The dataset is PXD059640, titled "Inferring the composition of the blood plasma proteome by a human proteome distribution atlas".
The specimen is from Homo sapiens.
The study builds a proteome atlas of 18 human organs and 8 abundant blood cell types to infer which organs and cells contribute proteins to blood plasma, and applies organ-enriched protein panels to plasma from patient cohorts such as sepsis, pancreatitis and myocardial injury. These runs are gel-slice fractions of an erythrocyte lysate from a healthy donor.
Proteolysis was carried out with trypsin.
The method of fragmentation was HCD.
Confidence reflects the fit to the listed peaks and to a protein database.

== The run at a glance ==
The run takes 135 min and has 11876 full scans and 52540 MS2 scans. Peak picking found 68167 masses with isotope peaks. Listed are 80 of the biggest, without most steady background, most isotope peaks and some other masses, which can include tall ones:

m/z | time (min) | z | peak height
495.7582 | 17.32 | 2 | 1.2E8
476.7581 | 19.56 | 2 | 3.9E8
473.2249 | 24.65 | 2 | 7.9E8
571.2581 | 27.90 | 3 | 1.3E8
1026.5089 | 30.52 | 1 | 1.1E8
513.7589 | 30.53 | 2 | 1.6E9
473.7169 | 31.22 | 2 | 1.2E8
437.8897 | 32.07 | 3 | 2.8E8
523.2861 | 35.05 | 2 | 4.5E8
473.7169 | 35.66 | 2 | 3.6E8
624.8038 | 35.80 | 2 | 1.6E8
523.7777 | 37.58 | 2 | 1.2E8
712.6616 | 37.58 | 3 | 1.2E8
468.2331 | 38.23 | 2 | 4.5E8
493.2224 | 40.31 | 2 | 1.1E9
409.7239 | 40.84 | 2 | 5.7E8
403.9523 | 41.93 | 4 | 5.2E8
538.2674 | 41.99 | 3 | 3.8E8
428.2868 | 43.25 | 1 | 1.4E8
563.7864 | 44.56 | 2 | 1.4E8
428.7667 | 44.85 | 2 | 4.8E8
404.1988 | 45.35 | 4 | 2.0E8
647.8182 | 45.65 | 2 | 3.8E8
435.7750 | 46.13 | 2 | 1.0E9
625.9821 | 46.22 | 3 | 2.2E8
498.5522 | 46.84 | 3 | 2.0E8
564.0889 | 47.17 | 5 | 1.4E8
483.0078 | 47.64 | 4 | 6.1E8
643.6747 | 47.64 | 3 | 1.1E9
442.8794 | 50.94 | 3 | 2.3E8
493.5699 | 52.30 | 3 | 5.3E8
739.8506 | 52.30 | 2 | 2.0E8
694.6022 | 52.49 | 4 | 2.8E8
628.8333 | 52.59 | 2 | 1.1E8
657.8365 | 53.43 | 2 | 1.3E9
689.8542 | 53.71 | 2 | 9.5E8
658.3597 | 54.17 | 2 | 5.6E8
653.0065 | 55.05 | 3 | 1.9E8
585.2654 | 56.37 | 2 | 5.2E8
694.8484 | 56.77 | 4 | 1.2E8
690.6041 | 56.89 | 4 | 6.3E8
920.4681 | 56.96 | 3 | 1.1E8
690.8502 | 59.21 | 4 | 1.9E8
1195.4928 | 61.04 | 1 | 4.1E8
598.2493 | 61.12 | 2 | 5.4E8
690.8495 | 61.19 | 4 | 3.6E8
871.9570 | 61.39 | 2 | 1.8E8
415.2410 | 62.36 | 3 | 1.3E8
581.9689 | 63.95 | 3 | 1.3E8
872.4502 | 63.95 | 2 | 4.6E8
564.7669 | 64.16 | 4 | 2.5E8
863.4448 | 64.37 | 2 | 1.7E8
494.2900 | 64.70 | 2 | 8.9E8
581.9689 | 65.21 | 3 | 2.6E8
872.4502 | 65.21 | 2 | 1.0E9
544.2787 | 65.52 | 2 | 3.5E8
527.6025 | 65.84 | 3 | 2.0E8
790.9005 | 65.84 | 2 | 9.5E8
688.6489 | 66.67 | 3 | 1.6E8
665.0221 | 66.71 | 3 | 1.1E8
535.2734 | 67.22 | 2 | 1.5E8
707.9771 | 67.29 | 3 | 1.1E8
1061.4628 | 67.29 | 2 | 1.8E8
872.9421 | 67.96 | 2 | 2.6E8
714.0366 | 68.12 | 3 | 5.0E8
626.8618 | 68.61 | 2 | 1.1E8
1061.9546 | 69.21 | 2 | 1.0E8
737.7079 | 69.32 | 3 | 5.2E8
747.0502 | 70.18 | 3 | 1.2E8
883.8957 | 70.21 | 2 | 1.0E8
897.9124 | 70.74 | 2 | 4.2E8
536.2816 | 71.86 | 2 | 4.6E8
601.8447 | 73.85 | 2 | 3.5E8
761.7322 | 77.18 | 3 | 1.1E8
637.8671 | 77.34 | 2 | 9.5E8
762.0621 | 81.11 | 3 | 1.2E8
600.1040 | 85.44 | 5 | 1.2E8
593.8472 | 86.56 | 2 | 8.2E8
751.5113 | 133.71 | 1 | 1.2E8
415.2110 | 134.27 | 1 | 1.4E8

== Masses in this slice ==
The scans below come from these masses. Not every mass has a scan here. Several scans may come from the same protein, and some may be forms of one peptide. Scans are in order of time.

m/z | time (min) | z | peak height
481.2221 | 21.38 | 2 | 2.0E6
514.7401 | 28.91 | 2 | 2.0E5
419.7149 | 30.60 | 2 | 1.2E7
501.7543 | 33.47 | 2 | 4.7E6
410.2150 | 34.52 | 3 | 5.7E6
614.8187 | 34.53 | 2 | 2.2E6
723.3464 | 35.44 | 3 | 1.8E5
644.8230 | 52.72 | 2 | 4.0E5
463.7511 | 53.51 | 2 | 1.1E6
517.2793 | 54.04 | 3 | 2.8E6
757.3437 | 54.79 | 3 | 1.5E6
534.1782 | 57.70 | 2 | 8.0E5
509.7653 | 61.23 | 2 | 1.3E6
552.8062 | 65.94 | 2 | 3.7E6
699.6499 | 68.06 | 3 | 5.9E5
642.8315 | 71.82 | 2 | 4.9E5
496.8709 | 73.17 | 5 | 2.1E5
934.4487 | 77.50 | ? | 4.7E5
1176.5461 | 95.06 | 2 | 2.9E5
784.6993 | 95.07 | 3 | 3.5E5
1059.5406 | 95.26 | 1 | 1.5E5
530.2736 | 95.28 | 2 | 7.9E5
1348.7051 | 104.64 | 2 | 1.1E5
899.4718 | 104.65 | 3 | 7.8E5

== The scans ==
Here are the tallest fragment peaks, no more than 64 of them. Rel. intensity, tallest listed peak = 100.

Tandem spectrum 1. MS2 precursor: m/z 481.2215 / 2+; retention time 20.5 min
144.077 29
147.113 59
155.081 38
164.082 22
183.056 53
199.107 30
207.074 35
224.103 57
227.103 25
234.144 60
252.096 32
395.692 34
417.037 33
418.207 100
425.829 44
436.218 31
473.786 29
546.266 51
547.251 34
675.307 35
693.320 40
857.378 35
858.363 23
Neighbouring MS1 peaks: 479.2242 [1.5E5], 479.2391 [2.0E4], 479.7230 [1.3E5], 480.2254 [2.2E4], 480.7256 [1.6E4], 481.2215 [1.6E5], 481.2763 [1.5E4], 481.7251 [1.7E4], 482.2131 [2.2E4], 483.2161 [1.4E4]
Ions assigned: no assignments
Top candidate: no confident match

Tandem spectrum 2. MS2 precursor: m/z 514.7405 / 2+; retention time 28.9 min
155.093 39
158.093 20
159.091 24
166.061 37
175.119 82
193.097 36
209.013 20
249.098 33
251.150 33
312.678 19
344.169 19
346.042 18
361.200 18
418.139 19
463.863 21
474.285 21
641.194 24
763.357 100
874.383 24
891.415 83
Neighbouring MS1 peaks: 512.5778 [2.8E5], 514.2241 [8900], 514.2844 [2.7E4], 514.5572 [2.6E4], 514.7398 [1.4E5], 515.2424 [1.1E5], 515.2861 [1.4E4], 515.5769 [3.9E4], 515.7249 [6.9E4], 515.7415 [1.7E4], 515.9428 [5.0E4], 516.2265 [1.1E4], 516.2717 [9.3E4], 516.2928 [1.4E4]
Ions assigned:
m/z 175.119: y1 +R
m/z 361.200: y2 +W
m/z 474.285: y3 +I
m/z 763.357: y5 +C(cam)E
m/z 891.415: y6 +Q
m/z 158.093: y1-NH3
m/z 344.169: y2-NH3
m/z 874.383: y6-NH3
m/z 249.098: b2-NH3
m/z 418.139: QC(cam)E internal
m/z 159.091: imm. W
Top candidate: HQC(cam)EIWR - high

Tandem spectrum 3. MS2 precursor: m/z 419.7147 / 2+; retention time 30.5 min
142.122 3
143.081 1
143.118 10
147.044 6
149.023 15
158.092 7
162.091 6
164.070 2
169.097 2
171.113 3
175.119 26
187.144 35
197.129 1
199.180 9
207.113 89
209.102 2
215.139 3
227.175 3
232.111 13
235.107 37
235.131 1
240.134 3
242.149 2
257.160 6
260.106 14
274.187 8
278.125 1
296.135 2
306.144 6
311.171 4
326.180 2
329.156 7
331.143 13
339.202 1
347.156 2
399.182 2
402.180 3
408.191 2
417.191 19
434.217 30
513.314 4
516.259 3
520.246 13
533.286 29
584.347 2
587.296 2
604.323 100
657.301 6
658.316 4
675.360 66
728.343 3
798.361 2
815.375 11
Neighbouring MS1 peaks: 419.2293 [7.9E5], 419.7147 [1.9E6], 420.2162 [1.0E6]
Ions assigned:
m/z 175.119: y1 +R
m/z 274.187: y2 +V
m/z 434.217: y3 +C(cam)
m/z 533.286: y4 +V
m/z 604.323: y5 +A
m/z 675.360: y6 +A
m/z 235.107: b2 +YA
m/z 306.144: b3 +A
m/z 158.092: y1-NH3
m/z 257.160: y2-NH3
m/z 417.191: y3-NH3
m/z 516.259: y4-NH3
m/z 587.296: y5-NH3
m/z 207.113: a2
m/z 143.081: AA internal
m/z 143.118: AV-CO internal
m/z 171.113: AV internal
m/z 232.111: VC(cam)-CO internal
m/z 242.149: AAV internal
m/z 260.106: VC(cam) internal
m/z 331.143: AVC(cam) internal
m/z 402.180: AAVC(cam) internal
Top candidate: YAAVC(cam)VR - high
Probable co-eluting peptide: TILISAHGNSSR, 3+, precursor 419.23. Ions: b2 215.139, y5 520.246, y6 657.301, y7 728.343, y8 815.375

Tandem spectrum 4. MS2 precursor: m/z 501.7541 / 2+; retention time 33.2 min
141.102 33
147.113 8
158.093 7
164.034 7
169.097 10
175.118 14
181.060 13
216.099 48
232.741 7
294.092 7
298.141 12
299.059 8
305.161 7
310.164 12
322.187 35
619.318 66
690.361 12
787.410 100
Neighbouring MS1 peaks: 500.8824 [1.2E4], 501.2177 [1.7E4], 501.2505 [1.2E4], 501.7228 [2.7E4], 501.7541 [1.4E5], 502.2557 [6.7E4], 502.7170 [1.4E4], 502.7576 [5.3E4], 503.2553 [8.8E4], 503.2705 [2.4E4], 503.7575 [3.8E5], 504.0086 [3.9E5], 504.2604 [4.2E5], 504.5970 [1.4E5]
Ions assigned:
m/z 175.118: y1 +R
m/z 322.187: y2 +F
m/z 619.318: y5 +PAE
m/z 310.164: y5^2+
m/z 690.361: y6 +A
m/z 787.410: y7 +P
m/z 216.099: b2 +SQ
m/z 158.093: y1-NH3
m/z 305.161: y2-NH3
m/z 141.102: PA-CO internal
m/z 169.097: PA internal
m/z 298.141: PAE internal
Top candidate: SQPAPAEFR - high

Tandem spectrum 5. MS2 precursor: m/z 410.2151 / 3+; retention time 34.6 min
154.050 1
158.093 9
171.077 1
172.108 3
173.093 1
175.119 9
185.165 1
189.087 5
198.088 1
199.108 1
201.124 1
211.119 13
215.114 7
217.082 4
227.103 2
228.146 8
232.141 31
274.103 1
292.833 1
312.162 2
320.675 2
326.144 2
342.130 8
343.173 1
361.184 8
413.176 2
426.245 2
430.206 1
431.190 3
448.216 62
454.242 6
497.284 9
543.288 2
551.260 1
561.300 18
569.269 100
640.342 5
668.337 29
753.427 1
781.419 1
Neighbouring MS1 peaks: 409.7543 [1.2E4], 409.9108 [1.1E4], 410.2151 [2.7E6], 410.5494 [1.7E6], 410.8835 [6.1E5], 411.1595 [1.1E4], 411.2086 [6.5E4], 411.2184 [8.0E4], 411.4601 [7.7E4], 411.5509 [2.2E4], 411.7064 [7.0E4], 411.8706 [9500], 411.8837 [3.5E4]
Ions assigned:
m/z 175.119: y1 +R
m/z 232.141: y2 +G
m/z 361.184: y3 +E
m/z 448.216: y4 +S
m/z 561.300: y5 +I
m/z 228.146: b2 +AR
m/z 454.242: b4 +PE
m/z 569.269: b5 +D
m/z 668.337: b6 +V
m/z 781.419: b7 +I
m/z 158.093: y1-NH3
m/z 215.114: y2-NH3
m/z 343.173: y3-H2O
m/z 430.206: y4-H2O
m/z 431.190: y4-NH3
m/z 543.288: y5-H2O
m/z 211.119: b2-NH3
m/z 551.260: b5-H2O
m/z 426.245: a4
m/z 640.342: a6
m/z 753.427: a7
m/z 189.087: SE-CO internal
m/z 199.108: PE-CO internal
m/z 201.124: IS internal
m/z 217.082: SE internal
m/z 227.103: PE internal
m/z 274.103: SEG internal
m/z 342.130: PED internal
Top candidate: ARPEDVISEGR - high

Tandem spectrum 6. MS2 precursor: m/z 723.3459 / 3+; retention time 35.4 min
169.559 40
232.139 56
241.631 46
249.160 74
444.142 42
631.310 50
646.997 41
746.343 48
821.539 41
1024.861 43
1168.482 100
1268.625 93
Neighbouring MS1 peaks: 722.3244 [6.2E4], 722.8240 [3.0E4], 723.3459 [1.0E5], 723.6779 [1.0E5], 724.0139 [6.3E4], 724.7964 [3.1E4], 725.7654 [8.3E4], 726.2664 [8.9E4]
Ions assigned:
m/z 232.139: y2 +GR
m/z 631.310: y6
m/z 746.343: y7 +D
m/z 1268.625: y12
Top candidate: SGEENPASKPTPVQDVQGDGR - low

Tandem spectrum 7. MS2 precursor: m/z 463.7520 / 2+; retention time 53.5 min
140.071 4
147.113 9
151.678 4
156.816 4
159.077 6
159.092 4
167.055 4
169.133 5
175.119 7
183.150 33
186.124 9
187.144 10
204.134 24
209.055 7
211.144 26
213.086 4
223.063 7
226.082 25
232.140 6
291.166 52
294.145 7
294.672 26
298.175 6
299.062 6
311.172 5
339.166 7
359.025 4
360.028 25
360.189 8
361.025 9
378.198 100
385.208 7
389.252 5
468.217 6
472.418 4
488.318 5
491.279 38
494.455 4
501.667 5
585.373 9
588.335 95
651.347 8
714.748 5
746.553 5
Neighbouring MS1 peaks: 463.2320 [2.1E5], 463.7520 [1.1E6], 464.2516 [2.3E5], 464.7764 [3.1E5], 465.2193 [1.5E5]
Ions assigned:
m/z 147.113: y1 +K
m/z 204.134: y2 +G
m/z 291.166: y3 +S
m/z 378.198: y4 +S
m/z 491.279: y5 +L
m/z 588.335: y6 +P
m/z 294.672: y6^2+
m/z 226.082: b2 +(pyro)-QN
m/z 339.166: b3 +L
m/z 186.124: y2-H2O
m/z 360.189: y4-H2O
m/z 209.055: b2-NH3
m/z 311.172: a3
m/z 183.150: LP-CO internal
m/z 211.144: LP internal
m/z 298.175: PLS internal
m/z 385.208: PLSS internal
Top candidate: (pyro)-QNLPLSSGK - high

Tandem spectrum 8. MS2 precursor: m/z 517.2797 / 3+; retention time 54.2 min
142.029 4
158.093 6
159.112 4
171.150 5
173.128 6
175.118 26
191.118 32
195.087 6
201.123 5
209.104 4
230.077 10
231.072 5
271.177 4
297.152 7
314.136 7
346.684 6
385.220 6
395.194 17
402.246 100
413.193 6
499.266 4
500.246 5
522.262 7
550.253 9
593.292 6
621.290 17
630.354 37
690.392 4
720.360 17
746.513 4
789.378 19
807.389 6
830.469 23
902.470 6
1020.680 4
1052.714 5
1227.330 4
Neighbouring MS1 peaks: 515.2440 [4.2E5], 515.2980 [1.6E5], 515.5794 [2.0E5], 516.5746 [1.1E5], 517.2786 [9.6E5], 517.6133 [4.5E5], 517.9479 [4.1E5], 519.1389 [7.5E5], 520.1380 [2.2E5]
Ions assigned:
m/z 175.118: y1 +R
m/z 402.246: y4 +GGL
m/z 630.354: y6 +LD
m/z 830.469: y8 +SL
m/z 413.193: b4
m/z 550.253: b5 +H
m/z 621.290: b6 +A
m/z 720.360: b7 +V
m/z 807.389: b8 +S
m/z 158.093: y1-NH3
m/z 271.177: y2-NH3
m/z 385.220: y4-NH3
m/z 499.266: y5-H2O
m/z 500.246: y5-NH3
m/z 789.378: b8-H2O
m/z 395.194: b8-H2O^2+
m/z 902.470: b9-H2O
m/z 191.118: a2
m/z 593.292: a6
m/z 173.128: SL-CO internal
m/z 195.087: GH internal
m/z 201.123: SL internal
m/z 209.104: HA internal
m/z 230.077: DGG internal
Top candidate: AFGHHAVSLLDGGLR - high

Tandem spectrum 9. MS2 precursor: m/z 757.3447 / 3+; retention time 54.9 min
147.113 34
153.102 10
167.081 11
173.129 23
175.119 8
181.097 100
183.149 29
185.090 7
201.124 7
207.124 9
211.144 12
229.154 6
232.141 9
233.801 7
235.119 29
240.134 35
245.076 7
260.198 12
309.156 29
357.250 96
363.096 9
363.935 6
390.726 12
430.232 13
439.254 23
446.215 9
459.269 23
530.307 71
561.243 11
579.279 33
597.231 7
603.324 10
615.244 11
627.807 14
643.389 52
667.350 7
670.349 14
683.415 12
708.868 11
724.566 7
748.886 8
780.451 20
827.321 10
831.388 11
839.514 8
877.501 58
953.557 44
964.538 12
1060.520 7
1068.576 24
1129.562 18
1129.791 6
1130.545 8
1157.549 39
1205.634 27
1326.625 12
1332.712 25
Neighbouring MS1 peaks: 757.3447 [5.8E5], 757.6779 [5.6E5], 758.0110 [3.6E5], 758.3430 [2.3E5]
Ions assigned:
m/z 175.119: y1 +R
m/z 232.141: y2 +G
m/z 459.269: y4 +NI
m/z 530.307: y5 +A
m/z 643.389: y6 +I
m/z 780.451: y7 +H
m/z 390.726: y7^2+
m/z 877.501: y8 +P
m/z 439.254: y8^2+
m/z 964.538: y9 +S
m/z 1326.625: y12 +SDC(cam)
m/z 615.244: b5
m/z 597.231: b5-H2O
m/z 827.321: b7-H2O
m/z 363.096: SDC(cam) internal
Top candidate: (pyro)-QMEKDETVSDC(cam)SPHIANIGR - high

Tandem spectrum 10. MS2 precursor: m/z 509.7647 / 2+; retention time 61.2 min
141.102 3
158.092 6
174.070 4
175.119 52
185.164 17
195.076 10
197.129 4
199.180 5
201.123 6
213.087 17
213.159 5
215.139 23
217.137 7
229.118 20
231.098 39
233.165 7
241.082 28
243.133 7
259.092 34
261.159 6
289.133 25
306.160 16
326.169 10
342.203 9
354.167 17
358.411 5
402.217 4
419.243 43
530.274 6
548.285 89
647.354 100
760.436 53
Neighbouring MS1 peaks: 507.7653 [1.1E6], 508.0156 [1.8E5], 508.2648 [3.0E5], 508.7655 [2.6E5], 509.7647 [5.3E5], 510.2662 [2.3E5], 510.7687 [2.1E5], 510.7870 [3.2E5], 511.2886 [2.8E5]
Ions assigned:
m/z 175.119: y1 +R
m/z 306.160: y2 +M
m/z 419.243: y3 +L
m/z 548.285: y4 +E
m/z 647.354: y5 +V
m/z 760.436: y6 +I
m/z 259.092: b2 +EE
m/z 158.092: y1-NH3
m/z 289.133: y2-NH3
m/z 402.217: y3-NH3
m/z 530.274: y4-H2O
m/z 241.082: b2-H2O
m/z 354.167: b3-H2O
m/z 231.098: a2
m/z 185.164: IV-CO internal
m/z 201.123: VE-CO internal
m/z 213.159: IV internal
m/z 215.139: EI-CO internal
m/z 229.118: VE internal
m/z 243.133: EI internal
m/z 342.203: EIV internal
Top candidate: EEIVELMR - high

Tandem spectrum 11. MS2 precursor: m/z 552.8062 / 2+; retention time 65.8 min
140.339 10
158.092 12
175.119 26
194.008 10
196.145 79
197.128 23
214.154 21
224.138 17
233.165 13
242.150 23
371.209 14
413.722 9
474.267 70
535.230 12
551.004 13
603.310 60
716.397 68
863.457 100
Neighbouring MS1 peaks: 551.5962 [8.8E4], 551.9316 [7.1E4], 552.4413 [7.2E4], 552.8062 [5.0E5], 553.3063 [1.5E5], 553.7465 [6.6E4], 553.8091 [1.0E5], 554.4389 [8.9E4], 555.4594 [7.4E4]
Ions assigned:
m/z 175.119: y1 +R
m/z 474.267: y4 +AVE
m/z 603.310: y5 +E
m/z 716.397: y6 +L
m/z 863.457: y7 +F
m/z 242.150: b2 +QL
m/z 158.092: y1-NH3
m/z 224.138: b2-H2O
m/z 371.209: b3-H2O
m/z 214.154: a2
Top candidate: QLFLEAVER - high

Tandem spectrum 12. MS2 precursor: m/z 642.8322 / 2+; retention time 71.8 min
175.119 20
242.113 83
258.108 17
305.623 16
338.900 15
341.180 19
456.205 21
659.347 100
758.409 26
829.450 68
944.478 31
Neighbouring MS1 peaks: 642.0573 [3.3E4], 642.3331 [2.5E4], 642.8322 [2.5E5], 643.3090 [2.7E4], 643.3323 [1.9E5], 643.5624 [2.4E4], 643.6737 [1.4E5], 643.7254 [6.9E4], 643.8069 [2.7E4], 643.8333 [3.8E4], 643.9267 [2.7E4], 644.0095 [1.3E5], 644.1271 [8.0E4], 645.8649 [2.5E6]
Ions assigned:
m/z 175.119: y1 +R
m/z 659.347: y7
m/z 758.409: y8 +V
m/z 829.450: y9 +A
m/z 944.478: y10 +D
m/z 242.113: b2 +(fo)-VN
m/z 341.180: b3 +V
m/z 456.205: b4 +D
m/z 258.108: GEA internal
Top candidate: (fo)-VNVDAVGGEALGR - fairly high

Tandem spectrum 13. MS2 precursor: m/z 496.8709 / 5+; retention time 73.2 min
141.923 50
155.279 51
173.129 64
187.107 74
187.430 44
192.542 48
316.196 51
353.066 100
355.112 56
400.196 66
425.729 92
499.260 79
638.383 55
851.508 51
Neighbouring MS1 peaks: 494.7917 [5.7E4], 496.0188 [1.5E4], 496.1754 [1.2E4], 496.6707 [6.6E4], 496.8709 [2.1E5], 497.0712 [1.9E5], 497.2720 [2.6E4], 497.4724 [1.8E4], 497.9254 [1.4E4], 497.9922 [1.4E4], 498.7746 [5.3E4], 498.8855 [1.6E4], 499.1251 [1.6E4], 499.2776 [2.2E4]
Ions assigned:
m/z 638.383: y5
m/z 400.196: b4
m/z 425.729: b8^2+
m/z 499.260: b9^2+ +F
Top candidate: GRGELVTHFLTTDVDSLSYLKK at M+1 - low

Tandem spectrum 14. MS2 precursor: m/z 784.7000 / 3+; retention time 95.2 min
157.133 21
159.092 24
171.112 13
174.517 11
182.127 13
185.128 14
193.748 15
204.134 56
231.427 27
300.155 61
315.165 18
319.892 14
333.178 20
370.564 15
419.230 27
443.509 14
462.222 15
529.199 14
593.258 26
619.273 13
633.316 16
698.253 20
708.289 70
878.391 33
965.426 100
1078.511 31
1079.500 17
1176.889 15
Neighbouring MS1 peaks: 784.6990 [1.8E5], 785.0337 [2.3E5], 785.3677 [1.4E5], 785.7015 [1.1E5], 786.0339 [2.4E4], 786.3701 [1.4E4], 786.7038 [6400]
Ions assigned:
m/z 204.134: y2 +GK
m/z 333.178: y3 +E
m/z 462.222: y4 +E
m/z 593.258: y5 +M
m/z 708.289: y6 +D
m/z 878.391: y8 +GL
m/z 965.426: y9 +S
m/z 1078.511: y10 +L
m/z 185.128: b2 +LA
m/z 300.155: b3 +D
m/z 633.316: b5 +FW
m/z 315.165: y3-H2O
m/z 157.133: a2
m/z 171.112: GL internal
m/z 159.092: imm. W
Top candidate: LADFWGNNNEILSGLDMEEGK - high

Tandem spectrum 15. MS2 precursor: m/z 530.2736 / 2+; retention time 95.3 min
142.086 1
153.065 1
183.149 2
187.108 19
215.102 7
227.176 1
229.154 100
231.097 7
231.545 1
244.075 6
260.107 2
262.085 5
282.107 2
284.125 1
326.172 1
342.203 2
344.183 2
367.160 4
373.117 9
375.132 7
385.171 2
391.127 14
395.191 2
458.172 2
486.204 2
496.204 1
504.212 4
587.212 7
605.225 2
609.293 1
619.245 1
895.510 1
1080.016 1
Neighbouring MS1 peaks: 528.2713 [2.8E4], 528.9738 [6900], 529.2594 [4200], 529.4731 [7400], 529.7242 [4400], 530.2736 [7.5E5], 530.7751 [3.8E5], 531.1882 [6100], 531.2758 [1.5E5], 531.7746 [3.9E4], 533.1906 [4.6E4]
Ions assigned:
m/z 229.154: y2 +PL
m/z 227.176: b2 +LL
m/z 342.203: b3 +D
m/z 231.097: ET internal
m/z 260.107: QM internal
m/z 375.132: DQM internal
Top candidate: LLDQMETPL - fairly high

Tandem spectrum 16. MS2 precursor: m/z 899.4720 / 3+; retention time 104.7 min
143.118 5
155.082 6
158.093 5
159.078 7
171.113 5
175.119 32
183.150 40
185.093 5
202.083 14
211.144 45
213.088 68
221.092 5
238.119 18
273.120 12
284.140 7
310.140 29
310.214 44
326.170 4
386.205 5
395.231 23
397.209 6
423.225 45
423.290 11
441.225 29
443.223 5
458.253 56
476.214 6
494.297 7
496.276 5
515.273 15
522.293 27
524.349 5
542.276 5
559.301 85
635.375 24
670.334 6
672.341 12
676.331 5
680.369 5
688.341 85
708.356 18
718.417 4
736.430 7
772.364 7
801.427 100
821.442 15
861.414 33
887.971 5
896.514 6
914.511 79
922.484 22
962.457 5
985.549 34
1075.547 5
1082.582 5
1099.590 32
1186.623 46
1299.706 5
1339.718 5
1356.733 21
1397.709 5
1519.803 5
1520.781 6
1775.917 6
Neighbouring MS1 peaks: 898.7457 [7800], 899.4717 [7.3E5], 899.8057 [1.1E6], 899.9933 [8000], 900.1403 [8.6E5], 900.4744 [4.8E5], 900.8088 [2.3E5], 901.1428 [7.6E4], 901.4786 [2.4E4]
Ions assigned:
m/z 175.119: y1 +R
m/z 458.253: y3 +PW
m/z 559.301: y4 +T
m/z 688.341: y5 +E
m/z 801.427: y6 +L
m/z 914.511: y7 +L
m/z 985.549: y8 +A
m/z 1099.590: y9 +N
m/z 1186.623: y10 +S
m/z 1299.706: y11 +L
m/z 1356.733: y12 +G
m/z 1519.803: y13 +Y
m/z 887.971: y16^2+ +PGT
m/z 708.356: b7
m/z 821.442: b8 +L
m/z 922.484: b9 +T
m/z 1397.709: b14
m/z 158.093: y1-NH3
m/z 441.225: y3-NH3
m/z 542.276: y4-NH3
m/z 670.334: y5-H2O
m/z 159.078: a2
m/z 143.118: GL-CO internal
m/z 155.082: PG internal
m/z 171.113: GL internal
m/z 183.150: PI-CO internal
m/z 185.093: PD-CO internal
m/z 202.083: SN internal
m/z 211.144: PI internal
m/z 213.088: PD internal
m/z 221.092: YG internal
m/z 273.120: SNA internal
m/z 284.140: PW internal
m/z 310.140: PDP internal
m/z 310.214: PIV internal
m/z 326.170: DPI internal
m/z 386.205: LSNA internal
m/z 423.225: PDPI internal
m/z 476.214: PGTYG internal
m/z 522.293: PDPIV internal
m/z 524.349: PIVLT internal
m/z 635.375: PDPIVL internal
Top candidate: GEPDPIVLTPGTYGLSNALLETPWR - high

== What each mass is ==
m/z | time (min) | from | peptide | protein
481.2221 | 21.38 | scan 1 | not assigned | -
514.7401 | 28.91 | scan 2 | HQC(cam)EIWR | PAFAH1B3
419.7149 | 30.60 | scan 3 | YAAVC(cam)VR | TANGO2
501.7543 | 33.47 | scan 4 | SQPAPAEFR | MPST
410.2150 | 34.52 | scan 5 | ARPEDVISEGR | MPST
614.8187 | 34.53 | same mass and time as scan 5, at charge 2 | ARPEDVISEGR | MPST
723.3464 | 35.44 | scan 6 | SGEENPASKPTPVQDVQGDGR (uncertain) | PAFAH1B3, if the peptide is right
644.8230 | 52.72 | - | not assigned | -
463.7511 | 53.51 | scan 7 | (pyro)-QNLPLSSGK | MPST
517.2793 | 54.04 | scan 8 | AFGHHAVSLLDGGLR | MPST
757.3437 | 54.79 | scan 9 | (pyro)-QMEKDETVSDC(cam)SPHIANIGR | CAPZB
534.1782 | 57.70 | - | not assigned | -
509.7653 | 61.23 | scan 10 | EEIVELMR | CASP3
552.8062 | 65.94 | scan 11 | QLFLEAVER | TANGO2
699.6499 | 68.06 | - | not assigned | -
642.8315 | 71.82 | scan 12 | (fo)-VNVDAVGGEALGR | HBD (or a close relative)
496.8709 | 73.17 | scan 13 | GRGELVTHFLTTDVDSLSYLKK at M+1 (uncertain) | TANGO2, if the peptide is right
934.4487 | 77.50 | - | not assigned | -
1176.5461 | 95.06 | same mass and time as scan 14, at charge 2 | LADFWGNNNEILSGLDMEEGK | TANGO2
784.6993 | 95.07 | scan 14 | LADFWGNNNEILSGLDMEEGK | TANGO2
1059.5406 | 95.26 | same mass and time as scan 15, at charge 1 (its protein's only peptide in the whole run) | LLDQMETPL | CTSG (rests on one peptide)
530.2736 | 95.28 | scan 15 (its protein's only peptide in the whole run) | LLDQMETPL | CTSG (rests on one peptide)
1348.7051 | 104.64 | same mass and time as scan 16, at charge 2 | GEPDPIVLTPGTYGLSNALLETPWR | TANGO2
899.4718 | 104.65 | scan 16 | GEPDPIVLTPGTYGLSNALLETPWR | TANGO2

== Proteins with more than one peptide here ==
- Scans 3, 11, 14 and 16: 4 peptides of Transport and Golgi organization protein 2 homolog (TANGO2, Q6ICL3). These scans cover residues 36-56, 141-165, 172-180 and 224-230 of its 276 residues. Scan 13 may belong here too.
- Scans 4, 5, 7 and 8: 4 peptides of 3-mercaptopyruvate sulfurtransferase (MPST, P25325). These scans cover residues 119-133, 138-155 and 283-293 of its 297 residues.